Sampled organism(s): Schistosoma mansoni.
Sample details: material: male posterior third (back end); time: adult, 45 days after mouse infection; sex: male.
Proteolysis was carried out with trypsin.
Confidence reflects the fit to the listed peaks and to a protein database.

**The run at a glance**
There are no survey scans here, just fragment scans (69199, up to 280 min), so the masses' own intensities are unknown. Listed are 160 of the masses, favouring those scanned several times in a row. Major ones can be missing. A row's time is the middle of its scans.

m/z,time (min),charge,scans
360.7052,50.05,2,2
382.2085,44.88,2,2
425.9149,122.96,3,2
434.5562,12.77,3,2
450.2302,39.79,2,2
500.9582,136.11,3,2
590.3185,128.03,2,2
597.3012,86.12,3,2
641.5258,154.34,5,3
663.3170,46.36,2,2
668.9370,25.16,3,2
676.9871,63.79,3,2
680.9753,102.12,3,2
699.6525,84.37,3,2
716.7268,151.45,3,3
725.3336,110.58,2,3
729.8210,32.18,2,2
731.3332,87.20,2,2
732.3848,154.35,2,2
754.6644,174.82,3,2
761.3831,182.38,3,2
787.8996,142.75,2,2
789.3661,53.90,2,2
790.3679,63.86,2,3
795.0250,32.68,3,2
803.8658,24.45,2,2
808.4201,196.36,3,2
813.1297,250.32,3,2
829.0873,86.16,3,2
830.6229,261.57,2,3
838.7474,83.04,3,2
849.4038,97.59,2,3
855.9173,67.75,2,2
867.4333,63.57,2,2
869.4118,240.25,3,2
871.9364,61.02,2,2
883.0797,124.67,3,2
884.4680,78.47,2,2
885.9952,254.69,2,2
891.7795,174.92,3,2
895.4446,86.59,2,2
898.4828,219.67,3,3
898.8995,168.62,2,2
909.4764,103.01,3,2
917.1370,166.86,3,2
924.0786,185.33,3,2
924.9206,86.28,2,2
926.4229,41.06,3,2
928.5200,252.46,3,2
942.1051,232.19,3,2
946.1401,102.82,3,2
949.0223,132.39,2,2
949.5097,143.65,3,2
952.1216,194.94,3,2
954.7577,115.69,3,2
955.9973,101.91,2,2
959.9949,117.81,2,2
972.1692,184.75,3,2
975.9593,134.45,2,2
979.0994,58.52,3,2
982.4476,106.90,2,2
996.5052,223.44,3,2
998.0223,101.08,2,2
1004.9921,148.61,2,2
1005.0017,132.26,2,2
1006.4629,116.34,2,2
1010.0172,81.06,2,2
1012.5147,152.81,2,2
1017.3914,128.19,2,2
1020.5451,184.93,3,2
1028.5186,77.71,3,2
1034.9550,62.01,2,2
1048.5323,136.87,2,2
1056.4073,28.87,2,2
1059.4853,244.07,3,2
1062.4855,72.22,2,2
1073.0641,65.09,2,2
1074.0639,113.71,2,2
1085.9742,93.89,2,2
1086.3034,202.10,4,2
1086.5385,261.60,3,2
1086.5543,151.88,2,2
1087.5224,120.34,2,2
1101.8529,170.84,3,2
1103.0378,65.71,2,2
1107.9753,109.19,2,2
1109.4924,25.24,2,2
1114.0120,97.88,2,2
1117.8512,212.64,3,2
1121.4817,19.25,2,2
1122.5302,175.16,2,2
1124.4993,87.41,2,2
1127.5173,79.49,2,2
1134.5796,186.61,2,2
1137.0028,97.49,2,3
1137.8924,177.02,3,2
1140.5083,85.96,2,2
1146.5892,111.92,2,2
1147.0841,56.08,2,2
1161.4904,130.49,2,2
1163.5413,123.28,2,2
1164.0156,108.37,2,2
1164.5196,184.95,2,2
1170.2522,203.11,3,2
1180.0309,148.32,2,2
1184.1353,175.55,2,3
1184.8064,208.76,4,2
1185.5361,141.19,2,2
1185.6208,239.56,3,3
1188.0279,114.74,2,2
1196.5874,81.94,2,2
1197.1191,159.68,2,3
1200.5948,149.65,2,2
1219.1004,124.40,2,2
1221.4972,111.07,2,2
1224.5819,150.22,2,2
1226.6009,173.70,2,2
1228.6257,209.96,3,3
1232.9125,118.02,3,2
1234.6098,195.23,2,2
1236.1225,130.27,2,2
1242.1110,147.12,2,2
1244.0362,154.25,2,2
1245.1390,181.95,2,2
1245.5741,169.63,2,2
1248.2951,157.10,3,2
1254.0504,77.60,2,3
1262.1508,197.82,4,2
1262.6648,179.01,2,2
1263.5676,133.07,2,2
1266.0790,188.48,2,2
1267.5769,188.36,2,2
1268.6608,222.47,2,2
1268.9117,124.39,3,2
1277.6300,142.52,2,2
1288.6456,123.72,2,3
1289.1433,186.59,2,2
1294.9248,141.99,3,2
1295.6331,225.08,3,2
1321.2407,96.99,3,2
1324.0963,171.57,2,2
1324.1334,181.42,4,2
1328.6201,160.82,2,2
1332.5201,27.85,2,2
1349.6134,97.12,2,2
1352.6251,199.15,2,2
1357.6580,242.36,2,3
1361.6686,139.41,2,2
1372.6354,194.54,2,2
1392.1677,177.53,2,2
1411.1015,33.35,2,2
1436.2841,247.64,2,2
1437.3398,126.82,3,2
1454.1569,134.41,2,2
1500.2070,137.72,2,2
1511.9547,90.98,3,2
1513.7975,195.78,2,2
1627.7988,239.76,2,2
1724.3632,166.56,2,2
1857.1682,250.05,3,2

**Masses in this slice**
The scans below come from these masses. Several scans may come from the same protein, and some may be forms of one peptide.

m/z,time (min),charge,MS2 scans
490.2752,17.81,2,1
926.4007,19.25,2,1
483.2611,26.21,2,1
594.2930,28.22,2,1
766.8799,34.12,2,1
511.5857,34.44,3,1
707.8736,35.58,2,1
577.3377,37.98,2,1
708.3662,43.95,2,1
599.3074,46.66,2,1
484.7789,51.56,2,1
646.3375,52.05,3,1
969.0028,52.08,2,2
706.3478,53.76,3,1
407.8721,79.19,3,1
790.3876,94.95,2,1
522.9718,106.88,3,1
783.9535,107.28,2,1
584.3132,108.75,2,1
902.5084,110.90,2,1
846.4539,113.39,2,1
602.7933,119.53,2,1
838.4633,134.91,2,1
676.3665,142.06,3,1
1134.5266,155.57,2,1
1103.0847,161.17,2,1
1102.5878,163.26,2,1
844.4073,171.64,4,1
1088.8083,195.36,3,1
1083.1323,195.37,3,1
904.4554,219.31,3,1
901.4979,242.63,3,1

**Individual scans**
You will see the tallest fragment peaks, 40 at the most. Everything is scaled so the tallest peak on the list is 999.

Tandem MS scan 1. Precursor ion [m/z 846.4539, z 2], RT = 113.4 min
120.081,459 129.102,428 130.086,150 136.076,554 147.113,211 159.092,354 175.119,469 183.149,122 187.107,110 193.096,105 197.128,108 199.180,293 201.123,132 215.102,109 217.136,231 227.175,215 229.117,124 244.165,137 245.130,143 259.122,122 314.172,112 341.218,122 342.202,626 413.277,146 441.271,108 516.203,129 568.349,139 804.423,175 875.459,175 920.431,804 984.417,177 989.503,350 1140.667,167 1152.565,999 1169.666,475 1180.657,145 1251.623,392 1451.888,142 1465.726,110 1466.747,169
Putative peptide: IIDVVYNASSNELVR
Posterior probability: 0.99
Protein: 40S ribosomal protein S8 (A0A5K4FBY9)
Assigned peaks:
120.081,459(?) 129.102,428(?) 130.086,150(?) 136.076,554(immonium Y) 147.113,211(?) 159.092,354(?) 175.119,469(y(1)) 183.149,122(?) 187.107,110(int. DV-CO) 193.096,105(?) 197.128,108(?) 199.180,293(a(2)) 201.123,132(int. ID-CO) 215.102,109(int. DV) 217.136,231(?) 227.175,215(b(2)) 229.117,124(int. ID) 244.165,137(?) 245.130,143(?) 259.122,122(?) 314.172,112(int. DVV) 341.218,122(?) 342.202,626(b(3)) 413.277,146(a(4)) 441.271,108(b(4)) 516.203,129(?) 568.349,139(?) 804.423,175(y(7)) 875.459,175(y(8)) 920.431,804(?) 984.417,177(?) 989.503,350(y(9)) 1140.667,167(?) 1152.565,999(y(10)) 1169.666,475(?) 1180.657,145(?) 1251.623,392(y(11)) 1451.888,142(?) 1465.726,110(y(13)) 1466.747,169(?)

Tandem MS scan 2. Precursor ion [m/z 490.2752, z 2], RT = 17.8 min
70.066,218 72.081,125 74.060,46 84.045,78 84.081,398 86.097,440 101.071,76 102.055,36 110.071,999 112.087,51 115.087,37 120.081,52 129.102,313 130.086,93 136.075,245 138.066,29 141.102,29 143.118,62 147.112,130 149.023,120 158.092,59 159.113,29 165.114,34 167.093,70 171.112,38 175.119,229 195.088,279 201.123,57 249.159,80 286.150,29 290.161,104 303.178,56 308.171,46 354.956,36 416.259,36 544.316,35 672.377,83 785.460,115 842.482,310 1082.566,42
Putative peptide: HGLQQIGAR
Posterior probability: 0.99
Protein: Inosine-5'-monophosphate dehydrogenase (G4V9I5)
Assigned peaks:
70.066,218(?) 72.081,125(?) 74.060,46(?) 84.045,78(immonium Q-NH3) 84.081,398(?) 86.097,440(immonium L/I) 101.071,76(immonium Q) 102.055,36(?) 110.071,999(immonium H) 112.087,51(immonium R-NH3) 115.087,37(?) 120.081,52(?) 129.102,313(?) 130.086,93(?) 136.075,245(?) 138.066,29(?) 141.102,29(?) 143.118,62(int. GL-CO) 147.112,130(?) 149.023,120(?) 158.092,59(y(1)-NH3) 159.113,29(?) 165.114,34(?) 167.093,70(a(2)) 171.112,38(int. GL) 175.119,229(y(1)) 195.088,279(b(2)) 201.123,57(?) 249.159,80(?) 286.150,29(y(3)-NH3) 290.161,104(b(3)-H2O) 303.178,56(y(3)) 308.171,46(b(3)) 354.956,36(?) 416.259,36(y(4)) 544.316,35(y(5)) 672.377,83(y(6)) 785.460,115(y(7)) 842.482,310(y(8)) 1082.566,42(?)

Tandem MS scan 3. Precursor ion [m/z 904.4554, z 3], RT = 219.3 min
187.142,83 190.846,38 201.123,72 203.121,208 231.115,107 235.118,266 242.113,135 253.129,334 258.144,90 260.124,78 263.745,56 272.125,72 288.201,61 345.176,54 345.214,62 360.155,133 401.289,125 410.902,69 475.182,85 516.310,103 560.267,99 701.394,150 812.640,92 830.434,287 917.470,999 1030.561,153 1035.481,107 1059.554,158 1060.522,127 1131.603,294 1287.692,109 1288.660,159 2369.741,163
Putative peptide: VMTPFDDLVTAFSGVTLSEANDLLR
Posterior probability: 0.90
Protein: Inosine-5'-monophosphate dehydrogenase (G4V9I5)
Assigned peaks:
187.142,83(?) 190.846,38(?) 201.123,72(int. VT) 203.121,208(a(2)) 231.115,107(b(2)) 235.118,266(?) 242.113,135(?) 253.129,334(?) 258.144,90(int. GVT) 260.124,78(?) 263.745,56(?) 272.125,72(?) 288.201,61(y(2)) 345.176,54(int. SGVT) 345.214,62(?) 360.155,133(int. PFD) 401.289,125(y(3)) 410.902,69(?) 475.182,85(int. PFDD) 516.310,103(y(4)) 560.267,99(?) 701.394,150(y(6)) 812.640,92(?) 830.434,287(y(7)) 917.470,999(y(8)) 1030.561,153(y(9)) 1035.481,107(?) 1059.554,158(y(20)-H2O 2+) 1060.522,127(?) 1131.603,294(y(10)) 1287.692,109(y(12)) 1288.660,159(?) 2369.741,163(?)

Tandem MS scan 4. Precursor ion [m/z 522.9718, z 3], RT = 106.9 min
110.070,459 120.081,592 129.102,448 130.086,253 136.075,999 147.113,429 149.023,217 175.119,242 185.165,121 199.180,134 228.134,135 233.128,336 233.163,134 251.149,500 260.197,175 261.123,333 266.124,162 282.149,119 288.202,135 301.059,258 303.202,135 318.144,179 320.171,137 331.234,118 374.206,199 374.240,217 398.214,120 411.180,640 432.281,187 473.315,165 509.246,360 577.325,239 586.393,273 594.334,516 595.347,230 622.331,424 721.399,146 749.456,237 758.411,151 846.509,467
Putative peptide: GSVHQLVPYLVAGVK
Posterior probability: 0.99
Protein: Inosine-5'-monophosphate dehydrogenase (G4V9I5)
Assigned peaks:
110.070,459(immonium H) 120.081,592(?) 129.102,448(y(1)-H2O) 130.086,253(y(1)-NH3) 136.075,999(immonium Y) 147.113,429(y(1)) 149.023,217(?) 175.119,242(?) 185.165,121(?) 199.180,134(?) 228.134,135(int. VAG) 233.128,336(int. PY-CO) 233.163,134(?) 251.149,500(?) 260.197,175(?) 261.123,333(int. PY) 266.124,162(int. HQ) 282.149,119(?) 288.202,135(?) 301.059,258(?) 303.202,135(y(3)) 318.144,179(?) 320.171,137(?) 331.234,118(?) 374.206,199(int. PYL) 374.240,217(y(4)) 398.214,120(?) 411.180,640(?) 432.281,187(?) 473.315,165(?) 509.246,360(b(5)) 577.325,239(?) 586.393,273(y(6)) 594.334,516(a(6)) 595.347,230(?) 622.331,424(b(6)) 721.399,146(b(7)) 749.456,237(y(7)) 758.411,151(?) 846.509,467(y(8))
Probable second peptide in the scan: LHC[Carbamidomethyl]LLGDYYTAIK, charge 3, m/z 522.94; its peaks: b(2) (251.149), y(2) (260.197), y(3) (331.234), b(3) (411.180), y(4) (432.281), y(5) (595.347), y(6) (758.411)

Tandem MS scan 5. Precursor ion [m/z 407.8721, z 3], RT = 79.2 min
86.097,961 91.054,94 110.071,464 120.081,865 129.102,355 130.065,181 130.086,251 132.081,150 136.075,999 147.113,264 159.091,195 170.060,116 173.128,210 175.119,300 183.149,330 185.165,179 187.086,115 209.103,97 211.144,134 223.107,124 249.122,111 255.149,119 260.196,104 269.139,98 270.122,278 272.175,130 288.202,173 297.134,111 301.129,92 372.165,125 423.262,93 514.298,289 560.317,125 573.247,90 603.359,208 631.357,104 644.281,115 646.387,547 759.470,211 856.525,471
Putative peptide: QWFEAHYLK
Posterior probability: 0.99
Protein: 40S ribosomal protein S8 (A0A5K4FBY9)
Assigned peaks:
86.097,961(immonium L/I) 91.054,94(?) 110.071,464(immonium H) 120.081,865(immonium F) 129.102,355(y(1)-H2O) 130.065,181(?) 130.086,251(y(1)-NH3) 132.081,150(?) 136.075,999(immonium Y) 147.113,264(y(1)) 159.091,195(immonium W) 170.060,116(?) 173.128,210(?) 175.119,300(?) 183.149,330(?) 185.165,179(?) 187.086,115(?) 209.103,97(int. AH) 211.144,134(?) 223.107,124(?) 249.122,111(?) 255.149,119(?) 260.196,104(y(2)) 269.139,98(?) 270.122,278(?) 272.175,130(?) 288.202,173(?) 297.134,111(b(2)-H2O) 301.129,92(int. HY) 372.165,125(int. AHY) 423.262,93(y(3)) 514.298,289(?) 560.317,125(y(4)) 573.247,90(b(4)-H2O) 603.359,208(?) 631.357,104(y(5)) 644.281,115(b(5)-H2O) 646.387,547(?) 759.470,211(?) 856.525,471(?)

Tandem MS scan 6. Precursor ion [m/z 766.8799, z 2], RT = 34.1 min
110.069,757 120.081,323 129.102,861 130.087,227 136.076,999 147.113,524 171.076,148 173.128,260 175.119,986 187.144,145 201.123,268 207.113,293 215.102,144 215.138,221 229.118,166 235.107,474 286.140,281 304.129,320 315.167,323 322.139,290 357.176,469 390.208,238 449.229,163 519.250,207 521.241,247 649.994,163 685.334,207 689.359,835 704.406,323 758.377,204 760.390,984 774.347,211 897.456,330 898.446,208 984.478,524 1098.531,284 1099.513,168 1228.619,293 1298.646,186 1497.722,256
Putative peptide: YASLNSHAGIEQSR
Posterior probability: 0.99
Protein: non-specific serine/threonine protein kinase (A0A3Q0KUC3)
Assigned peaks:
110.069,757(immonium H) 120.081,323(?) 129.102,861(?) 130.087,227(?) 136.076,999(immonium Y) 147.113,524(?) 171.076,148(?) 173.128,260(int. SL-CO) 175.119,986(y(1)) 187.144,145(?) 201.123,268(int. SL) 207.113,293(a(2)) 215.102,144(?) 215.138,221(?) 229.118,166(?) 235.107,474(b(2)) 286.140,281(?) 304.129,320(b(3)-H2O) 315.167,323(int. SLN) 322.139,290(b(3)) 357.176,469(?) 390.208,238(y(3)) 449.229,163(y(8) 2+) 519.250,207(y(4)) 521.241,247(?) 649.994,163(?) 685.334,207(y(13) 2+) 689.359,835(y(6)) 704.406,323(?) 758.377,204(?) 760.390,984(y(7)) 774.347,211(?) 897.456,330(y(8)) 898.446,208(?) 984.478,524(y(9)) 1098.531,284(y(10)) 1099.513,168(?) 1228.619,293(?) 1298.646,186(y(12)) 1497.722,256(?)

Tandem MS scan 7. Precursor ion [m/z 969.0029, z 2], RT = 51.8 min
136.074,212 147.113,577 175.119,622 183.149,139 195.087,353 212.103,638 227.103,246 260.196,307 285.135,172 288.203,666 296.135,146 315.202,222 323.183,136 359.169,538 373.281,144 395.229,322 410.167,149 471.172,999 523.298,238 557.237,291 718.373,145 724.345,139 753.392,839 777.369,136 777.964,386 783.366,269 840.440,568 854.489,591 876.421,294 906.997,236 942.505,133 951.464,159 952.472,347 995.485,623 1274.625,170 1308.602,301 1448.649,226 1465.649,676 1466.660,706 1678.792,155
Putative peptide: KGHTVTQENPEEDVLLK
Posterior probability: 0.90
Protein: 40S ribosomal protein S8 (A0A5K4FBY9)
Assigned peaks:
136.074,212(?) 147.113,577(y(1)) 175.119,622(?) 183.149,139(?) 195.087,353(?) 212.103,638(?) 227.103,246(?) 260.196,307(y(2)) 285.135,172(?) 288.203,666(?) 296.135,146(int. GHT) 315.202,222(?) 323.183,136(b(3)) 359.169,538(?) 373.281,144(y(3)) 395.229,322(?) 410.167,149(?) 471.172,999(int. PEED) 523.298,238(b(5)) 557.237,291(?) 718.373,145(?) 724.345,139(?) 753.392,839(?) 777.369,136(?) 777.964,386(?) 783.366,269(?) 840.440,568(?) 854.489,591(?) 876.421,294(?) 906.997,236(?) 942.505,133(y(8)) 951.464,159(?) 952.472,347(?) 995.485,623(b(9)) 1274.625,170(?) 1308.602,301(?) 1448.649,226(?) 1465.649,676(b(13)) 1466.660,706(b(13) isotope) 1678.792,155(?)

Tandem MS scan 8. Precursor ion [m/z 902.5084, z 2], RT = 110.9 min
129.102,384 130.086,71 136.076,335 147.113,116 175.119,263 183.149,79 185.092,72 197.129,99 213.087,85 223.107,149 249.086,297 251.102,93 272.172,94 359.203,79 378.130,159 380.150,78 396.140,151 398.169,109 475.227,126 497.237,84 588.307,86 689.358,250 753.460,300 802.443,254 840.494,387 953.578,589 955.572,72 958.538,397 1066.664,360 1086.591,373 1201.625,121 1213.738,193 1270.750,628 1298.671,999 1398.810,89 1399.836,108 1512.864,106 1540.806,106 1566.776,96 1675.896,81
Putative peptide: KYNQGFILSPVVVSPR
Posterior probability: 0.99
Protein: Inosine-5'-monophosphate dehydrogenase (G4V9I5)
Assigned peaks:
129.102,384(?) 130.086,71(?) 136.076,335(immonium Y) 147.113,116(?) 175.119,263(y(1)) 183.149,79(?) 185.092,72(int. SP) 197.129,99(int. PV) 213.087,85(?) 223.107,149(?) 249.086,297(?) 251.102,93(?) 272.172,94(y(2)) 359.203,79(y(3)) 378.130,159(?) 380.150,78(?) 396.140,151(?) 398.169,109(?) 475.227,126(?) 497.237,84(?) 588.307,86(?) 689.358,250(?) 753.460,300(y(7)) 802.443,254(?) 840.494,387(y(8)) 953.578,589(y(9)) 955.572,72(?) 958.538,397(?) 1066.664,360(y(10)) 1086.591,373(?) 1201.625,121(?) 1213.738,193(y(11)) 1270.750,628(y(12)) 1298.671,999(?) 1398.810,89(y(13)) 1399.836,108(?) 1512.864,106(y(14)) 1540.806,106(?) 1566.776,96(?) 1675.896,81(y(15))

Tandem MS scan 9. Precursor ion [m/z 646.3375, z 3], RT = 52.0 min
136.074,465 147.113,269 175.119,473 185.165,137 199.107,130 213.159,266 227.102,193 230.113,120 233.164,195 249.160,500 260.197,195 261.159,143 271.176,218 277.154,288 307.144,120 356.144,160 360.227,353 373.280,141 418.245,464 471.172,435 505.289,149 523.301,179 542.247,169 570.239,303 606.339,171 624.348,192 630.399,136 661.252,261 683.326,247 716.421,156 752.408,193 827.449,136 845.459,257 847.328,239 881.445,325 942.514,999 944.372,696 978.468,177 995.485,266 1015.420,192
The same neutral mass as scan 7, at another charge and at about the same time. The peaks in common include scan 7's b(5), b(9), y(1), y(2), y(3) and y(8).
Putative peptide: KGHTVTQENPEEDVLLK
Posterior probability: 0.99
Protein: 40S ribosomal protein S8 (A0A5K4FBY9)
Assigned peaks:
136.074,465(?) 147.113,269(y(1)) 175.119,473(?) 185.165,137(?) 199.107,130(?) 213.159,266(?) 227.102,193(?) 230.113,120(?) 233.164,195(?) 249.160,500(?) 260.197,195(y(2)) 261.159,143(?) 271.176,218(?) 277.154,288(?) 307.144,120(?) 356.144,160(int. PEE) 360.227,353(?) 373.280,141(y(3)) 418.245,464(?) 471.172,435(int. PEED) 505.289,149(b(5)-H2O) 523.301,179(b(5)) 542.247,169(?) 570.239,303(int. PEEDV) 606.339,171(b(6)-H2O) 624.348,192(b(6)) 630.399,136(?) 661.252,261(?) 683.326,247(int. PEEDVL) 716.421,156(y(6)) 752.408,193(b(7)) 827.449,136(y(7)-H2O) 845.459,257(y(7)) 847.328,239(?) 881.445,325(b(8)) 942.514,999(y(8)) 944.372,696(?) 978.468,177(b(9)-NH3) 995.485,266(b(9)) 1015.420,192(?)

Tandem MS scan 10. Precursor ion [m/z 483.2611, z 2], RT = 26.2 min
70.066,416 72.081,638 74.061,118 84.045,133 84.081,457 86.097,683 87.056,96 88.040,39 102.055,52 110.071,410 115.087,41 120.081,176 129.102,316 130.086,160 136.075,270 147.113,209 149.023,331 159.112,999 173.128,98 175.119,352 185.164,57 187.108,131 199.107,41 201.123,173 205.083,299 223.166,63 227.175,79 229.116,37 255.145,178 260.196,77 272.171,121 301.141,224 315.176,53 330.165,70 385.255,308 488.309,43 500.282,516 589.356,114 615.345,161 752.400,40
Putative peptide: unknown

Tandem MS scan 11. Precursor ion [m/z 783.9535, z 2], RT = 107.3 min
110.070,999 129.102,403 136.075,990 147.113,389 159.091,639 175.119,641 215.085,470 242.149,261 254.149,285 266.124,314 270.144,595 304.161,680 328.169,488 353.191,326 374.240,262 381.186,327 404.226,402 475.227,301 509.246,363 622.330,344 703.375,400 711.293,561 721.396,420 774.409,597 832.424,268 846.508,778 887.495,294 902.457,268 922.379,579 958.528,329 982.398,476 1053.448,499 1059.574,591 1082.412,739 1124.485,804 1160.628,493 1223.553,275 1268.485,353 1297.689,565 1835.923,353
The same neutral mass as scan 4, in a different charge state and at about the same time. Shared peaks include that scan's b(5), b(6), b(7), y(1), y(4) and y(8).
Putative peptide: GSVHQLVPYLVAGVK
Posterior probability: 0.90
Protein: Inosine-5'-monophosphate dehydrogenase (G4V9I5)
Assigned peaks:
110.070,999(immonium H) 129.102,403(y(1)-H2O) 136.075,990(immonium Y) 147.113,389(y(1)) 159.091,639(?) 175.119,641(?) 215.085,470(?) 242.149,261(?) 254.149,285(?) 266.124,314(?) 270.144,595(?) 304.161,680(?) 328.169,488(?) 353.191,326(a(4)) 374.240,262(y(4)) 381.186,327(b(4)) 404.226,402(?) 475.227,301(?) 509.246,363(b(5)) 622.330,344(b(6)) 703.375,400(?) 711.293,561(?) 721.396,420(b(7)) 774.409,597(?) 832.424,268(?) 846.508,778(y(8)) 887.495,294(?) 902.457,268(?) 922.379,579(?) 958.528,329(?) 982.398,476(?) 1053.448,499(?) 1059.574,591(?) 1082.412,739(?) 1124.485,804(?) 1160.628,493(?) 1223.553,275(?) 1268.485,353(?) 1297.689,565(?) 1835.923,353(?)
Probable second peptide in the scan: MTLVAAGVDYEDER, charge 2, m/z 784.87; its peaks: y(1) (175.119), y(2) (304.161), y(5) (711.293), y(9) (1053.448), y(10) (1124.485), y(11) (1223.553)

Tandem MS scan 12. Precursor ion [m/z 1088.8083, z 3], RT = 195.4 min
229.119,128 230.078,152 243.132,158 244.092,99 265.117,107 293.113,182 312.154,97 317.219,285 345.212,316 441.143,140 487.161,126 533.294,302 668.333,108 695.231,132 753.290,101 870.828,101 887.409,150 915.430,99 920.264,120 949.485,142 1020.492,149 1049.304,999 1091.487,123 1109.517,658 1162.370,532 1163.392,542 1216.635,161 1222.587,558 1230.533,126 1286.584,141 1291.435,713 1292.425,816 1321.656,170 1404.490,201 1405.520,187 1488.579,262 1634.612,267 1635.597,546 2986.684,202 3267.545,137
Putative peptide: C[Carbamidomethyl]YC[Carbamidomethyl]SHGGDEIELTEYEVLC[Carbamidomethyl]DTSLSELGK
Posterior probability: 0.60
Other possibilities: something else (0.40)
Protein: DUF3421 domain-containing protein (G4LX94), if the peptide is right
Assigned peaks:
229.119,128(?) 230.078,152(int. GGD) 243.132,158(?) 244.092,99(?) 265.117,107(?) 293.113,182(?) 312.154,97(?) 317.219,285(y(3)) 345.212,316(?) 441.143,140(?) 487.161,126(?) 533.294,302(y(5)) 668.333,108(?) 695.231,132(?) 753.290,101(?) 870.828,101(?) 887.409,150(?) 915.430,99(?) 920.264,120(?) 949.485,142(y(9)) 1020.492,149(?) 1049.304,999(?) 1091.487,123(?) 1109.517,658(y(10)) 1162.370,532(?) 1163.392,542(?) 1216.635,161(?) 1222.587,558(?) 1230.533,126(?) 1286.584,141(?) 1291.435,713(?) 1292.425,816(?) 1321.656,170(?) 1404.490,201(?) 1405.520,187(?) 1488.579,262(?) 1634.612,267(?) 1635.597,546(?) 2986.684,202(?) 3267.545,137(?)

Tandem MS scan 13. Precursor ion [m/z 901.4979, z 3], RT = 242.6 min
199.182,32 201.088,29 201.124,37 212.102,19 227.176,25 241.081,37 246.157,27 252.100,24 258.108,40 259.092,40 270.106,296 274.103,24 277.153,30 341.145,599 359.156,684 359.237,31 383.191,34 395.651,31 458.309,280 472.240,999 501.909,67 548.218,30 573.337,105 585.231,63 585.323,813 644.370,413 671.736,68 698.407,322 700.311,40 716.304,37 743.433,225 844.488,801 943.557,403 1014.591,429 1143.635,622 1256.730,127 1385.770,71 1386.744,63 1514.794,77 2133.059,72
Putative peptide: unknown

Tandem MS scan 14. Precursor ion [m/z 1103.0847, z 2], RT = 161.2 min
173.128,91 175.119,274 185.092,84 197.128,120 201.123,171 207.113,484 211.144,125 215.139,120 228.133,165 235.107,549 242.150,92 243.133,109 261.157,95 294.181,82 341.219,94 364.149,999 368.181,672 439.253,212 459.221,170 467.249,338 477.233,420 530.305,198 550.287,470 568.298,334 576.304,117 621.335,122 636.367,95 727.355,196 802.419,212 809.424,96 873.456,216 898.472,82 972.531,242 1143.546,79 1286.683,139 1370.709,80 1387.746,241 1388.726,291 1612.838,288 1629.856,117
Putative peptide: SFEIVQ[Deamidated]ITSQVVAGTNHFVK
Posterior probability: 0.50
Other possibilities: SFEIVQITSQ[Deamidated]VVAGTNHFVK (0.15); SFEIVQITSQVVAGTNHFVK as its M+1 isotope (0.10); something else (0.25)
Protein: Cysteine protease inhibitor (Cys, Q7YW72), if the peptide is right
Assigned peaks, assuming the first:
173.128,91(?) 175.119,274(?) 185.092,84(?) 197.128,120(int. IT-H2O) 201.123,171(?) 207.113,484(a(2)) 211.144,125(?) 215.139,120(int. IT) 228.133,165(int. QV) 235.107,549(b(2)) 242.150,92(?) 243.133,109(int. EI) 261.157,95(?) 294.181,82(?) 341.219,94(?) 364.149,999(b(3)) 368.181,672(?) 439.253,212(?) 459.221,170(b(4)-H2O) 467.249,338(?) 477.233,420(b(4)) 530.305,198(y(4)) 550.287,470(?) 568.298,334(?) 576.304,117(b(5)) 621.335,122(?) 636.367,95(?) 727.355,196(?) 802.419,212(y(7)) 809.424,96(?) 873.456,216(y(8)) 898.472,82(?) 972.531,242(y(9)) 1143.546,79(?) 1286.683,139(y(12)) 1370.709,80(y(13)-NH3) 1387.746,241(y(13)) 1388.726,291(?) 1612.838,288(y(15)-NH3) 1629.856,117(y(15))

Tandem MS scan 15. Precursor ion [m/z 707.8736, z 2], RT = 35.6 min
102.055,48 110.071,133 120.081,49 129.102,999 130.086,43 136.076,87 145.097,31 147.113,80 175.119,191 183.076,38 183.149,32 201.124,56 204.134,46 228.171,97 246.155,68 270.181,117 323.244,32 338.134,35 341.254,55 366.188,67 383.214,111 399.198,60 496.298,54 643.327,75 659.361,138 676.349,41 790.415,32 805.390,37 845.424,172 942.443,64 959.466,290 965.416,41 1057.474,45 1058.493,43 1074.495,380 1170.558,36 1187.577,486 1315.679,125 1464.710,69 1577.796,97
Putative peptide: VKLDNGEYIHAR
Posterior probability: 0.99
Protein: Cysteine protease inhibitor (Cys, Q7YW72)
Assigned peaks:
102.055,48(immonium E) 110.071,133(immonium H) 120.081,49(?) 129.102,999(?) 130.086,43(?) 136.076,87(immonium Y) 145.097,31(?) 147.113,80(?) 175.119,191(y(1)) 183.076,38(?) 183.149,32(?) 201.124,56(?) 204.134,46(?) 228.171,97(b(2)) 246.155,68(y(2)) 270.181,117(?) 323.244,32(b(3)-H2O) 338.134,35(?) 341.254,55(b(3)) 366.188,67(y(3)-NH3) 383.214,111(y(3)) 399.198,60(?) 496.298,54(y(4)) 643.327,75(?) 659.361,138(y(5)) 676.349,41(?) 790.415,32(?) 805.390,37(?) 845.424,172(y(7)) 942.443,64(y(8)-NH3) 959.466,290(y(8)) 965.416,41(?) 1057.474,45(y(9)-NH3) 1058.493,43(?) 1074.495,380(y(9)) 1170.558,36(y(10)-NH3) 1187.577,486(y(10)) 1315.679,125(y(11)) 1464.710,69(?) 1577.796,97(?)

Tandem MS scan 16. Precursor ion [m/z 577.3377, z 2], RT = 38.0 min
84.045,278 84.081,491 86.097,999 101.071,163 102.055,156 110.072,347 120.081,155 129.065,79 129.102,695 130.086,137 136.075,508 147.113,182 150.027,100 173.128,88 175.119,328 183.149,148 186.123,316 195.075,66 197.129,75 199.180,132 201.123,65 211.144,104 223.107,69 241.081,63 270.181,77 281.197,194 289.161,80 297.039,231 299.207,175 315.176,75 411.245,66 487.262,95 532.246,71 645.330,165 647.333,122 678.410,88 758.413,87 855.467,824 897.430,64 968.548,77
Putative peptide: GKLPIINENR
Posterior probability: 0.99
Protein: Inosine-5'-monophosphate dehydrogenase (G4V9I5)
Assigned peaks:
84.045,278(immonium E-H2O) 84.081,491(immonium K-NH3) 86.097,999(immonium L/I) 101.071,163(?) 102.055,156(immonium E) 110.072,347(?) 120.081,155(?) 129.065,79(?) 129.102,695(?) 130.086,137(?) 136.075,508(?) 147.113,182(?) 150.027,100(?) 173.128,88(?) 175.119,328(y(1)) 183.149,148(int. LP-CO) 186.123,316(b(2)) 195.075,66(?) 197.129,75(?) 199.180,132(?) 201.123,65(?) 211.144,104(int. LP) 223.107,69(?) 241.081,63(?) 270.181,77(?) 281.197,194(b(3)-H2O) 289.161,80(y(2)) 297.039,231(?) 299.207,175(b(3)) 315.176,75(?) 411.245,66(?) 487.262,95(?) 532.246,71(y(4)) 645.330,165(y(5)) 647.333,122(?) 678.410,88(?) 758.413,87(y(6)) 855.467,824(y(7)) 897.430,64(?) 968.548,77(y(8))

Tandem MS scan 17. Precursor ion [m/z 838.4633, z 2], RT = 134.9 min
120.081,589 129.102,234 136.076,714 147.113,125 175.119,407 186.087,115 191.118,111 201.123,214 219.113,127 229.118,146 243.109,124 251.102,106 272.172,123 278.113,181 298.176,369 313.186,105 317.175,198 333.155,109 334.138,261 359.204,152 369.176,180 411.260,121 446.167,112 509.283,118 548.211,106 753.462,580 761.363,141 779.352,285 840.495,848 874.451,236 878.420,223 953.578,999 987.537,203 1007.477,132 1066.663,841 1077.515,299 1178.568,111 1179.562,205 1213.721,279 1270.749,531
Relative to scan 8, this peptide measures about 128.09 Da lighter. Shared peaks include that scan's y(2), y(3), y(7), y(8), y(9), y(10), y(11) and y(12).
Putative peptide: YNQGFILSPVVVSPR
Posterior probability: 0.99
Protein: Inosine-5'-monophosphate dehydrogenase (G4V9I5)
Assigned peaks:
120.081,589(immonium F) 129.102,234(?) 136.076,714(immonium Y) 147.113,125(?) 175.119,407(y(1)) 186.087,115(int. QG) 191.118,111(?) 201.123,214(int. LS) 219.113,127(?) 229.118,146(?) 243.109,124(int. NQ) 251.102,106(?) 272.172,123(y(2)) 278.113,181(b(2)) 298.176,369(int. LSP) 313.186,105(?) 317.175,198(?) 333.155,109(int. QGF) 334.138,261(?) 359.204,152(y(3)) 369.176,180(?) 411.260,121(int. ILSP) 446.167,112(b(4)-NH3) 509.283,118(?) 548.211,106(?) 753.462,580(y(7)) 761.363,141(?) 779.352,285(?) 840.495,848(y(8)) 874.451,236(?) 878.420,223(?) 953.578,999(y(9)) 987.537,203(?) 1007.477,132(?) 1066.663,841(y(10)) 1077.515,299(?) 1178.568,111(?) 1179.562,205(?) 1213.721,279(y(11)) 1270.749,531(y(12))
Probable second peptide in the scan: FADYTAQVMC[Carbamidomethyl]LAER, charge 2, m/z 837.88; its peaks: b(2) (219.113), b(3) (334.138), y(6) (779.352), y(7) (878.420), y(9) (1077.515), y(10) (1178.568)

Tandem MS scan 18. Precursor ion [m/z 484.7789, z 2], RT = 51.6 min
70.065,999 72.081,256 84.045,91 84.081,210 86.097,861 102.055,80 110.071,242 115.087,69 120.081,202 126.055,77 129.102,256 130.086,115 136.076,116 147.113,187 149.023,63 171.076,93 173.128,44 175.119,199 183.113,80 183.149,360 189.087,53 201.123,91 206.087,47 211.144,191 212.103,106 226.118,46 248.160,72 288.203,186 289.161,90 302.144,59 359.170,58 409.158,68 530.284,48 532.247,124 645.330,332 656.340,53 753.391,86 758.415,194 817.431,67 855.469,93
Against scan 16, the neutral mass is about 185.12 Da lighter. Shared peaks include scan 16's y(1), y(2), y(4), y(5), y(6) and y(7).
Putative peptide: LPIINENR
Posterior probability: 0.99
Protein: Inosine-5'-monophosphate dehydrogenase (G4V9I5)
Assigned peaks:
70.065,999(immonium P) 72.081,256(?) 84.045,91(immonium E-H2O) 84.081,210(?) 86.097,861(immonium L/I) 102.055,80(immonium E) 110.071,242(?) 115.087,69(?) 120.081,202(?) 126.055,77(?) 129.102,256(?) 130.086,115(?) 136.076,116(?) 147.113,187(?) 149.023,63(?) 171.076,93(?) 173.128,44(?) 175.119,199(y(1)) 183.113,80(?) 183.149,360(a(2)) 189.087,53(?) 201.123,91(?) 206.087,47(?) 211.144,191(b(2)) 212.103,106(?) 226.118,46(?) 248.160,72(?) 288.203,186(?) 289.161,90(y(2)) 302.144,59(?) 359.170,58(?) 409.158,68(?) 530.284,48(?) 532.247,124(y(4)) 645.330,332(y(5)) 656.340,53(?) 753.391,86(?) 758.415,194(y(6)) 817.431,67(?) 855.469,93(y(7))

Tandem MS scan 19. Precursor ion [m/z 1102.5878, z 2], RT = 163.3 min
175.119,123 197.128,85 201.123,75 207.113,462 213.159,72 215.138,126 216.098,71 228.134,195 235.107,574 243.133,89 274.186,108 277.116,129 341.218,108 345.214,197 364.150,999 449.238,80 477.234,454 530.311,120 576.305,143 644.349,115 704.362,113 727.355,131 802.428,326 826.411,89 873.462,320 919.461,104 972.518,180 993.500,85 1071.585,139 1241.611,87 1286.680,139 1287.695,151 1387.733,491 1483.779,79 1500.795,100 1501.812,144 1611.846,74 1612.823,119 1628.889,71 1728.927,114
Putative peptide: SFEIVQITSQVVAGTNHFVK
Posterior probability: 0.99
Protein: Cysteine protease inhibitor (Cys, Q7YW72)
Assigned peaks:
175.119,123(?) 197.128,85(int. IT-H2O) 201.123,75(?) 207.113,462(a(2)) 213.159,72(int. IV) 215.138,126(int. IT) 216.098,71(int. SQ) 228.134,195(int. VQ) 235.107,574(b(2)) 243.133,89(int. EI) 274.186,108(?) 277.116,129(int. FE) 341.218,108(int. IVQ) 345.214,197(?) 364.150,999(b(3)) 449.238,80(a(4)) 477.234,454(b(4)) 530.311,120(y(4)) 576.305,143(b(5)) 644.349,115(y(5)) 704.362,113(b(6)) 727.355,131(?) 802.428,326(y(7)) 826.411,89(?) 873.462,320(y(8)) 919.461,104(?) 972.518,180(y(9)) 993.500,85(?) 1071.585,139(y(10)) 1241.611,87(?) 1286.680,139(y(12)) 1287.695,151(y(12) isotope) 1387.733,491(y(13)) 1483.779,79(y(14)-NH3) 1500.795,100(y(14)) 1501.812,144(?) 1611.846,74(y(15)-NH3) 1612.823,119(?) 1628.889,71(y(15)) 1728.927,114(?)

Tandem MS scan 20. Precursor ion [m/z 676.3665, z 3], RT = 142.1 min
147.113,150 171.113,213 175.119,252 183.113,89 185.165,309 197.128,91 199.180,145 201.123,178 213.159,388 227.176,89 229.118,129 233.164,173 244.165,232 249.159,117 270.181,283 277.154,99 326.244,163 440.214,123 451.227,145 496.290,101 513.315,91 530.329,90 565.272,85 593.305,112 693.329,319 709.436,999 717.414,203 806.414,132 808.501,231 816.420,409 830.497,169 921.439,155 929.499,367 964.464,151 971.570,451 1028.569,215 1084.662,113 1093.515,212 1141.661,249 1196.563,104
Putative peptide: IDPSTHAAQLYLGASELLK
Posterior probability: 0.90
Protein: Glutamate--cysteine ligase (A0A3Q0KCJ1)
Assigned peaks:
147.113,150(y(1)) 171.113,213(?) 175.119,252(?) 183.113,89(?) 185.165,309(?) 197.128,91(?) 199.180,145(?) 201.123,178(a(2)) 213.159,388(?) 227.176,89(?) 229.118,129(b(2)) 233.164,173(?) 244.165,232(?) 249.159,117(?) 270.181,283(?) 277.154,99(?) 326.244,163(?) 440.214,123(?) 451.227,145(?) 496.290,101(?) 513.315,91(?) 530.329,90(?) 565.272,85(?) 593.305,112(?) 693.329,319(?) 709.436,999(?) 717.414,203(y(7)) 806.414,132(?) 808.501,231(?) 816.420,409(?) 830.497,169(y(8)) 921.439,155(b(9)) 929.499,367(?) 964.464,151(?) 971.570,451(?) 1028.569,215(?) 1084.662,113(?) 1093.515,212(?) 1141.661,249(?) 1196.563,104(?)

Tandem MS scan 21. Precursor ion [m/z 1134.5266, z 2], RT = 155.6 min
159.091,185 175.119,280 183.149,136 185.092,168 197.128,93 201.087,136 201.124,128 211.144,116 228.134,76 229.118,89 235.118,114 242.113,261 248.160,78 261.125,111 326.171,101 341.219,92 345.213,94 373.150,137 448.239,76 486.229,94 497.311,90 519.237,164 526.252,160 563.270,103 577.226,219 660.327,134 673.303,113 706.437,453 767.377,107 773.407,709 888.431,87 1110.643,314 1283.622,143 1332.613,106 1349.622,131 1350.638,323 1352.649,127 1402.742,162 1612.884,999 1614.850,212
Putative peptide: no peptide assigned
Some peaks fit a peptide that may have been co-isolated: AEVGEWIMPSNYDPIDAETK, charge 2, m/z 1133.02; its peaks: b(2) (201.087), y(2) (248.160), y(4) (448.239), y(5) (563.270), y(7) (773.407), y(8) (888.431), y(12) (1349.622)

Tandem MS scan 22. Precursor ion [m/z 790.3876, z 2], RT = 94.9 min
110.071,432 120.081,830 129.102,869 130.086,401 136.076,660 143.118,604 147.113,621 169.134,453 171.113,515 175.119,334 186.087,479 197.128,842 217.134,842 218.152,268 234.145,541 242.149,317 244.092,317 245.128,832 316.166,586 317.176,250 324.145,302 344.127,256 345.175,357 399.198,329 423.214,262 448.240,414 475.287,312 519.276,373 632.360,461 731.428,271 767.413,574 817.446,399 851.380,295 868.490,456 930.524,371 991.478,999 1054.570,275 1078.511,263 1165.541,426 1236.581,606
Putative peptide: VPFASSPMDTVTEAK
Posterior probability: 0.99
Protein: Inosine-5'-monophosphate dehydrogenase (G4V9I5)
Assigned peaks:
110.071,432(?) 120.081,830(immonium F) 129.102,869(y(1)-H2O) 130.086,401(y(1)-NH3) 136.076,660(?) 143.118,604(?) 147.113,621(y(1)) 169.134,453(a(2)) 171.113,515(?) 175.119,334(?) 186.087,479(?) 197.128,842(b(2)) 217.134,842(?) 218.152,268(y(2)) 234.145,541(?) 242.149,317(?) 244.092,317(?) 245.128,832(?) 316.166,586(int. PFA) 317.176,250(?) 324.145,302(?) 344.127,256(int. PMD) 345.175,357(?) 399.198,329(?) 423.214,262(?) 448.240,414(y(4)) 475.287,312(?) 519.276,373(?) 632.360,461(?) 731.428,271(?) 767.413,574(?) 817.446,399(?) 851.380,295(?) 868.490,456(?) 930.524,371(?) 991.478,999(y(9)) 1054.570,275(?) 1078.511,263(y(10)) 1165.541,426(y(11)) 1236.581,606(y(12))

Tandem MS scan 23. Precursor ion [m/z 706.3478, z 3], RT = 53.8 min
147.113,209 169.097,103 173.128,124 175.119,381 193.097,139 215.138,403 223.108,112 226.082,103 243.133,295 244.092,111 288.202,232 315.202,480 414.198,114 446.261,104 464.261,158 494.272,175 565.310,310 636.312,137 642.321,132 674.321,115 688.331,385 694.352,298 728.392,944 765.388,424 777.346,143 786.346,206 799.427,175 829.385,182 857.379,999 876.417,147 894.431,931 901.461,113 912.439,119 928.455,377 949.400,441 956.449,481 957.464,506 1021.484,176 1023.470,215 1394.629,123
Putative peptide: unknown

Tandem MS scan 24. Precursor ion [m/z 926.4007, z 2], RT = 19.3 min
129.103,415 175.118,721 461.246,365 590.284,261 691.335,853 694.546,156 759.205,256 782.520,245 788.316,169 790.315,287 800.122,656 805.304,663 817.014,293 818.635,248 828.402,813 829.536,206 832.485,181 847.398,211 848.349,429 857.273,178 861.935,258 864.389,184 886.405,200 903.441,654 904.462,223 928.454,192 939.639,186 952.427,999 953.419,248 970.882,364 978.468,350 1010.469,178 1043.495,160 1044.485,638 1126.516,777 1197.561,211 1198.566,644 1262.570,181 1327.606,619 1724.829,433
Putative peptide: GM[Oxidation]GSLEAM[Oxidation]SQHTESQAR
Posterior probability: 0.90
Protein: Inosine-5'-monophosphate dehydrogenase (G4V9I5)
Assigned peaks:
129.103,415(?) 175.118,721(y(1)) 461.246,365(y(4)) 590.284,261(y(5)) 691.335,853(y(6)) 694.546,156(?) 759.205,256(?) 782.520,245(?) 788.316,169(?) 790.315,287(?) 800.122,656(?) 805.304,663(?) 817.014,293(?) 818.635,248(?) 828.402,813(y(7)) 829.536,206(?) 832.485,181(?) 847.398,211(?) 848.349,429(?) 857.273,178(?) 861.935,258(?) 864.389,184(?) 886.405,200(?) 903.441,654(?) 904.462,223(?) 928.454,192(?) 939.639,186(?) 952.427,999(?) 953.419,248(?) 970.882,364(?) 978.468,350(?) 1010.469,178(?) 1043.495,160(y(9)) 1044.485,638(?) 1126.516,777(y(10)-CH4SO) 1197.561,211(y(11)-CH4SO) 1198.566,644(?) 1262.570,181(?) 1327.606,619(?) 1724.829,433(?)

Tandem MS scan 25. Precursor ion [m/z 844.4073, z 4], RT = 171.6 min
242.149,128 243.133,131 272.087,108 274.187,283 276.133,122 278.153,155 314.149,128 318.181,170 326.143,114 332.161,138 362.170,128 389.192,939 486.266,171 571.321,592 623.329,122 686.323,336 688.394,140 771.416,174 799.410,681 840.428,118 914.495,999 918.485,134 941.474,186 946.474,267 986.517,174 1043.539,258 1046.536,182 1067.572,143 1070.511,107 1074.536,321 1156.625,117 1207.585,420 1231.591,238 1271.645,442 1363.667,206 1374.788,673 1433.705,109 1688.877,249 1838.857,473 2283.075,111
Putative peptide: unassigned

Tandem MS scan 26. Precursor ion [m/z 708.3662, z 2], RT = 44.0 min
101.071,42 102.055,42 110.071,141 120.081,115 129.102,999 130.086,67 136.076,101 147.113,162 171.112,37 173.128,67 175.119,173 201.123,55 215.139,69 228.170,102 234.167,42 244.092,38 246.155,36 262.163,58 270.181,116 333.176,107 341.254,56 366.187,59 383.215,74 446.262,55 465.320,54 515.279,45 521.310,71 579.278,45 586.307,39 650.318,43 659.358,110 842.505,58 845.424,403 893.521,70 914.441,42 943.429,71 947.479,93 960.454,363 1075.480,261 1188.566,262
Against scan 15, this peptide measures about 0.99 Da heavier. The peaks in common include scan 15's b(2), b(3), y(1), y(2), y(3), y(5) and y(7). Shifted by that mass: that scan's y(8) to 960.454, y(9) to 1075.480, y(10) to 1188.566.
Putative peptide: VKLDN[Deamidated]GEYIHAR
Posterior probability: 0.98
Protein: Cysteine protease inhibitor (Cys, Q7YW72)
Assigned peaks:
101.071,42(?) 102.055,42(immonium E) 110.071,141(immonium H) 120.081,115(?) 129.102,999(?) 130.086,67(?) 136.076,101(immonium Y) 147.113,162(?) 171.112,37(?) 173.128,67(?) 175.119,173(y(1)) 201.123,55(?) 215.139,69(?) 228.170,102(b(2)) 234.167,42(?) 244.092,38(?) 246.155,36(y(2)) 262.163,58(?) 270.181,116(?) 333.176,107(?) 341.254,56(b(3)) 366.187,59(y(3)-NH3) 383.215,74(y(3)) 446.262,55(?) 465.320,54(?) 515.279,45(?) 521.310,71(?) 579.278,45(?) 586.307,39(?) 650.318,43(y(11)-NH3 2+) 659.358,110(y(5)) 842.505,58(?) 845.424,403(y(7)) 893.521,70(?) 914.441,42(?) 943.429,71(y(8)-NH3) 947.479,93(?) 960.454,363(y(8)) 1075.480,261(y(9)) 1188.566,262(y(10))

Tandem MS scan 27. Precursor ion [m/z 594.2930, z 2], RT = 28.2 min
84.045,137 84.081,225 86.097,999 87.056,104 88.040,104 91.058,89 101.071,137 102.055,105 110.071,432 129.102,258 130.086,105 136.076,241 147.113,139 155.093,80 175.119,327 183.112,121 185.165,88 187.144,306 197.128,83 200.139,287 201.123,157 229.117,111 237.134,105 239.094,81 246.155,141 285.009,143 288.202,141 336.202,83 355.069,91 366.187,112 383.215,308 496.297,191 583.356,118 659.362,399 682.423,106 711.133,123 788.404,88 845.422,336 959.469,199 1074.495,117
Relative to scan 15, this peptide measures about 227.16 Da lighter. Recurring here: that scan's y(1), y(2), y(3), y(4), y(5), y(7), y(8) and y(9).
Putative peptide: LDNGEYIHAR
Posterior probability: 0.99
Protein: Cysteine protease inhibitor (Cys, Q7YW72)
Assigned peaks:
84.045,137(immonium E-H2O) 84.081,225(?) 86.097,999(immonium L/I) 87.056,104(immonium N) 88.040,104(immonium D) 91.058,89(?) 101.071,137(?) 102.055,105(immonium E) 110.071,432(immonium H) 129.102,258(?) 130.086,105(?) 136.076,241(immonium Y) 147.113,139(?) 155.093,80(?) 175.119,327(y(1)) 183.112,121(?) 185.165,88(?) 187.144,306(?) 197.128,83(?) 200.139,287(?) 201.123,157(a(2)) 229.117,111(b(2)) 237.134,105(?) 239.094,81(?) 246.155,141(y(2)) 285.009,143(?) 288.202,141(?) 336.202,83(?) 355.069,91(?) 366.187,112(y(3)-NH3) 383.215,308(y(3)) 496.297,191(y(4)) 583.356,118(?) 659.362,399(y(5)) 682.423,106(?) 711.133,123(?) 788.404,88(y(6)) 845.422,336(y(7)) 959.469,199(y(8)) 1074.495,117(y(9))

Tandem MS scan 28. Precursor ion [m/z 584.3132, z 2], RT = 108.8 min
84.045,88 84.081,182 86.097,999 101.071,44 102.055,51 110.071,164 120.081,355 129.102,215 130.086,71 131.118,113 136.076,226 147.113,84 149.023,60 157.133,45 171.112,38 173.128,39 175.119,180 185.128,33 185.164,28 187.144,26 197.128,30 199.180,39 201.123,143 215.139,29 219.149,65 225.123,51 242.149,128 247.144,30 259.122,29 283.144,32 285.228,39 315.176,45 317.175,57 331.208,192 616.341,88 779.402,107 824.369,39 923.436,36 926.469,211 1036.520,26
Putative peptide: IQFYGLDGVR
Posterior probability: 0.99
Protein: non-specific serine/threonine protein kinase (A0A3Q0KUC3)
Assigned peaks:
84.045,88(immonium Q-NH3) 84.081,182(?) 86.097,999(immonium L/I) 101.071,44(immonium Q) 102.055,51(?) 110.071,164(?) 120.081,355(immonium F) 129.102,215(?) 130.086,71(?) 131.118,113(?) 136.076,226(immonium Y) 147.113,84(?) 149.023,60(?) 157.133,45(?) 171.112,38(int. GL) 173.128,39(?) 175.119,180(y(1)) 185.128,33(?) 185.164,28(?) 187.144,26(?) 197.128,30(?) 199.180,39(?) 201.123,143(?) 215.139,29(?) 219.149,65(?) 225.123,51(b(2)-NH3) 242.149,128(b(2)) 247.144,30(?) 259.122,29(?) 283.144,32(?) 285.228,39(?) 315.176,45(?) 317.175,57(?) 331.208,192(y(3)) 616.341,88(y(6)) 779.402,107(y(7)) 824.369,39(?) 923.436,36(?) 926.469,211(y(8)) 1036.520,26(y(9)-H2O)

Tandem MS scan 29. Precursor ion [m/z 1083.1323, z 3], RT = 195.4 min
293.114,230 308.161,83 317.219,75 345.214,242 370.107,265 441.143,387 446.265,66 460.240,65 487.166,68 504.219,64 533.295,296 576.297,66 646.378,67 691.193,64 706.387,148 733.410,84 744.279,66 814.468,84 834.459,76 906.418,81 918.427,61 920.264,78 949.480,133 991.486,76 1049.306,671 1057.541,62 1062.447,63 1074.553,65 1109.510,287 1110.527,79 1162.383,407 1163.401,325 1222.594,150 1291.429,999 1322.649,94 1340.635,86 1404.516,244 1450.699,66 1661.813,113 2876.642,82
Putative peptide: C[Pyro-carbamidomethyl]YC[Carbamidomethyl]SHGGDEIELTEYEVLC[Carbamidomethyl]DTSLSELGK
Posterior probability: 0.70
Other possibilities: something else (0.30)
Protein: DUF3421 domain-containing protein (G4LX94), if the peptide is right
Assigned peaks:
293.114,230(int. EY) 308.161,83(?) 317.219,75(y(3)) 345.214,242(?) 370.107,265(?) 441.143,387(?) 446.265,66(y(4)) 460.240,65(?) 487.166,68(?) 504.219,64(?) 533.295,296(y(5)) 576.297,66(?) 646.378,67(y(6)) 691.193,64(b(5)) 706.387,148(?) 733.410,84(y(7)) 744.279,66(b(13)-H2O 2+) 814.468,84(?) 834.459,76(y(8)) 906.418,81(?) 918.427,61(?) 920.264,78(b(8)) 949.480,133(y(9)) 991.486,76(?) 1049.306,671(b(9)) 1057.541,62(?) 1062.447,63(?) 1074.553,65(?) 1109.510,287(y(10)) 1110.527,79(?) 1162.383,407(b(10)) 1163.401,325(?) 1222.594,150(y(11)) 1291.429,999(b(11)) 1322.649,94(?) 1340.635,86(?) 1404.516,244(b(12)) 1450.699,66(y(13)) 1661.813,113(?) 2876.642,82(?)

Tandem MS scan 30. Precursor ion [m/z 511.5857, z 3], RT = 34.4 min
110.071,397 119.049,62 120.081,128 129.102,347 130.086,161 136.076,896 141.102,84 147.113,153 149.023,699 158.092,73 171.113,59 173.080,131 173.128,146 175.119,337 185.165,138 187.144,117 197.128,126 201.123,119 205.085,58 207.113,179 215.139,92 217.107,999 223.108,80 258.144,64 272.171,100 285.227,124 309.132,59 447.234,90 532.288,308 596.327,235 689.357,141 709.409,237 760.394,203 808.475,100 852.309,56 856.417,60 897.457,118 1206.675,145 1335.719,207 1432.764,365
The same neutral mass as scan 6, in a different charge state and at about the same time. Shared peaks include scan 6's y(1), y(6), y(7) and y(8).
Putative peptide: YASLNSHAGIEQSR
Posterior probability: 0.90
Protein: non-specific serine/threonine protein kinase (A0A3Q0KUC3)
Assigned peaks:
110.071,397(immonium H) 119.049,62(?) 120.081,128(?) 129.102,347(?) 130.086,161(?) 136.076,896(immonium Y) 141.102,84(?) 147.113,153(?) 149.023,699(?) 158.092,73(y(1)-NH3) 171.113,59(?) 173.080,131(?) 173.128,146(?) 175.119,337(y(1)) 185.165,138(?) 187.144,117(?) 197.128,126(?) 201.123,119(?) 205.085,58(?) 207.113,179(a(2)) 215.139,92(?) 217.107,999(?) 223.108,80(?) 258.144,64(?) 272.171,100(?) 285.227,124(?) 309.132,59(?) 447.234,90(?) 532.288,308(?) 596.327,235(?) 689.357,141(y(6)) 709.409,237(?) 760.394,203(y(7)) 808.475,100(?) 852.309,56(?) 856.417,60(?) 897.457,118(y(8)) 1206.675,145(?) 1335.719,207(?) 1432.764,365(?)

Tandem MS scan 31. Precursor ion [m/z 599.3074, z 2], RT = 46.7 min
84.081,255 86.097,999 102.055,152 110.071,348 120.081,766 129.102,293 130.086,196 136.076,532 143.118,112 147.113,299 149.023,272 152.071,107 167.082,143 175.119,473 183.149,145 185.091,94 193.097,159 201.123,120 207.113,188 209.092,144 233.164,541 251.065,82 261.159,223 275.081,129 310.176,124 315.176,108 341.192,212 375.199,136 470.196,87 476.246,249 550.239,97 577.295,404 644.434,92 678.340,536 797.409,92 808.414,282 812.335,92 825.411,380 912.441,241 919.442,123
Putative peptide: IFEPLPC[Carbamidomethyl]HGK
Posterior probability: 0.90
Protein: Cysteine protease inhibitor (Cys, Q7YW72)
Assigned peaks:
84.081,255(immonium K-NH3) 86.097,999(immonium L/I) 102.055,152(immonium E) 110.071,348(immonium H) 120.081,766(immonium F) 129.102,293(y(1)-H2O) 130.086,196(y(1)-NH3) 136.076,532(?) 143.118,112(?) 147.113,299(y(1)) 149.023,272(?) 152.071,107(?) 167.082,143(?) 175.119,473(?) 183.149,145(?) 185.091,94(?) 193.097,159(?) 201.123,120(?) 207.113,188(?) 209.092,144(?) 233.164,541(a(2)) 251.065,82(?) 261.159,223(b(2)) 275.081,129(?) 310.176,124(?) 315.176,108(?) 341.192,212(y(3)) 375.199,136(?) 470.196,87(?) 476.246,249(?) 550.239,97(?) 577.295,404(?) 644.434,92(?) 678.340,536(?) 797.409,92(?) 808.414,282(y(7)) 812.335,92(?) 825.411,380(?) 912.441,241(?) 919.442,123(y(8)-H2O)

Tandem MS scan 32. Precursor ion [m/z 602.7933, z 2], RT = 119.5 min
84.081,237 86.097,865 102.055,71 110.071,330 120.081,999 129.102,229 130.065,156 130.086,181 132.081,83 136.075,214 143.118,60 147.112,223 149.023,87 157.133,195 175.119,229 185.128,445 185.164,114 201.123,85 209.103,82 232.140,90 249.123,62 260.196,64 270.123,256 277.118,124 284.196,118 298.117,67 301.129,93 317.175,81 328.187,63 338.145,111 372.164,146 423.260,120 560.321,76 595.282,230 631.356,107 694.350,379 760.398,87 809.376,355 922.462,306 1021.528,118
Relative to scan 5, the neutral mass is about 17.02 Da lighter. Shared peaks include that scan's y(1), y(2), y(3), y(4) and y(5).
Putative peptide: [Gln->pyro-Glu]-QWFEAHYLK
Posterior probability: 0.99
Protein: 40S ribosomal protein S8 (A0A5K4FBY9)
Assigned peaks:
84.081,237(immonium K-NH3) 86.097,865(immonium L/I) 102.055,71(immonium E) 110.071,330(immonium H) 120.081,999(immonium F) 129.102,229(y(1)-H2O) 130.065,156(?) 130.086,181(y(1)-NH3) 132.081,83(?) 136.075,214(immonium Y) 143.118,60(?) 147.112,223(y(1)) 149.023,87(?) 157.133,195(?) 175.119,229(?) 185.128,445(?) 185.164,114(?) 201.123,85(?) 209.103,82(int. AH) 232.140,90(?) 249.123,62(int. FE-CO) 260.196,64(y(2)) 270.123,256(a(2)) 277.118,124(int. FE) 284.196,118(?) 298.117,67(b(2)) 301.129,93(int. HY) 317.175,81(?) 328.187,63(?) 338.145,111(int. EAH) 372.164,146(int. AHY) 423.260,120(y(3)) 560.321,76(y(4)) 595.282,230(?) 631.356,107(y(5)) 694.350,379(?) 760.398,87(y(6)) 809.376,355(?) 922.462,306(?) 1021.528,118(?)
Probable second peptide in the scan: LAVLDVGSFER, charge 2, m/z 603.33; its peaks: y(1) (175.119), b(2) (185.128), b(3) (284.196), y(5) (595.282), y(6) (694.350), y(7) (809.376), y(8) (922.462), y(9) (1021.528)

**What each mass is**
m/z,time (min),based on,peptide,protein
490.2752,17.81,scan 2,HGLQQIGAR,Inosine-5'-monophosphate dehydrogenase (G4V9I5)
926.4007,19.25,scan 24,GM[Oxidation]GSLEAM[Oxidation]SQHTESQAR,Inosine-5'-monophosphate dehydrogenase (G4V9I5)
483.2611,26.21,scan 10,unknown,-
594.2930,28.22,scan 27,LDNGEYIHAR,Cys
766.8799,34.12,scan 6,YASLNSHAGIEQSR,non-specific serine/threonine protein kinase (A0A3Q0KUC3)
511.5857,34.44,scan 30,YASLNSHAGIEQSR,non-specific serine/threonine protein kinase (A0A3Q0KUC3)
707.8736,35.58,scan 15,VKLDNGEYIHAR,Cys
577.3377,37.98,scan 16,GKLPIINENR,Inosine-5'-monophosphate dehydrogenase (G4V9I5)
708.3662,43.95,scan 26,VKLDN[Deamidated]GEYIHAR,Cys
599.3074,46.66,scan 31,IFEPLPC[Carbamidomethyl]HGK,Cys
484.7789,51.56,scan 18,LPIINENR,Inosine-5'-monophosphate dehydrogenase (G4V9I5)
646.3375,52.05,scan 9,KGHTVTQENPEEDVLLK,40S ribosomal protein S8 (A0A5K4FBY9)
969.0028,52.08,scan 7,KGHTVTQENPEEDVLLK,40S ribosomal protein S8 (A0A5K4FBY9)
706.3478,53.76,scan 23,unknown,-
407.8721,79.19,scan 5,QWFEAHYLK,40S ribosomal protein S8 (A0A5K4FBY9)
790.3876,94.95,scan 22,VPFASSPMDTVTEAK,Inosine-5'-monophosphate dehydrogenase (G4V9I5)
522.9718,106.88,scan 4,GSVHQLVPYLVAGVK,Inosine-5'-monophosphate dehydrogenase (G4V9I5)
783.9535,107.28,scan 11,GSVHQLVPYLVAGVK,Inosine-5'-monophosphate dehydrogenase (G4V9I5)
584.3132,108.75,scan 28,IQFYGLDGVR,non-specific serine/threonine protein kinase (A0A3Q0KUC3)
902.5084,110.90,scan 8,KYNQGFILSPVVVSPR,Inosine-5'-monophosphate dehydrogenase (G4V9I5)
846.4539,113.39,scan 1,IIDVVYNASSNELVR,40S ribosomal protein S8 (A0A5K4FBY9)
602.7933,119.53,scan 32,[Gln->pyro-Glu]-QWFEAHYLK,40S ribosomal protein S8 (A0A5K4FBY9)
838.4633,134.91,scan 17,YNQGFILSPVVVSPR,Inosine-5'-monophosphate dehydrogenase (G4V9I5)
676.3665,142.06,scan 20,IDPSTHAAQLYLGASELLK,Glutamate--cysteine ligase (A0A3Q0KCJ1)
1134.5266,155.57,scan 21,unknown,-
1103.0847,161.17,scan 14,SFEIVQ[Deamidated]ITSQVVAGTNHFVK (uncertain),"Cys, if the peptide is right"
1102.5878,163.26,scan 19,SFEIVQITSQVVAGTNHFVK,Cys
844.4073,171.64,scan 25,unknown,-
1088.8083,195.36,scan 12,C[Carbamidomethyl]YC[Carbamidomethyl]SHGGDEIELTEYEVLC[Carbamidomethyl]DTSLSELGK (uncertain),"DUF3421 domain-containing protein (G4LX94), if the peptide is right"
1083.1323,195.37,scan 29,C[Pyro-carbamidomethyl]YC[Carbamidomethyl]SHGGDEIELTEYEVLC[Carbamidomethyl]DTSLSELGK (uncertain),"DUF3421 domain-containing protein (G4LX94), if the peptide is right"
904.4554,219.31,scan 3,VMTPFDDLVTAFSGVTLSEANDLLR,Inosine-5'-monophosphate dehydrogenase (G4V9I5)
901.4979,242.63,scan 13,unknown,-

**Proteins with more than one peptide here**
- Scans 1, 5, 7, 9 and 32: 3 peptides of 40S ribosomal protein S8 (A0A5K4FBY9). These scans cover residues 21-35, 54-62 and 73-89 of its 123 residues.
- Scans 2, 3, 4, 8, 11, 16, 17, 18, 22 and 24: 9 peptides of Inosine-5'-monophosphate dehydrogenase (G4V9I5). These scans cover residues 58-72, 104-119, 173-197, 202-211, 408-424 and 446-469 of its 509 residues.
- Scans 6, 28 and 30: 2 peptides of non-specific serine/threonine protein kinase (A0A3Q0KUC3). These scans cover residues 77-86 and 191-204 of its 378 residues.
- Scans 15, 19, 26, 27 and 31: 4 peptides of Cysteine protease inhibitor (Cys, Q7YW72). These scans cover residues 40-81 of its 101 residues. Scan 14 may belong here too.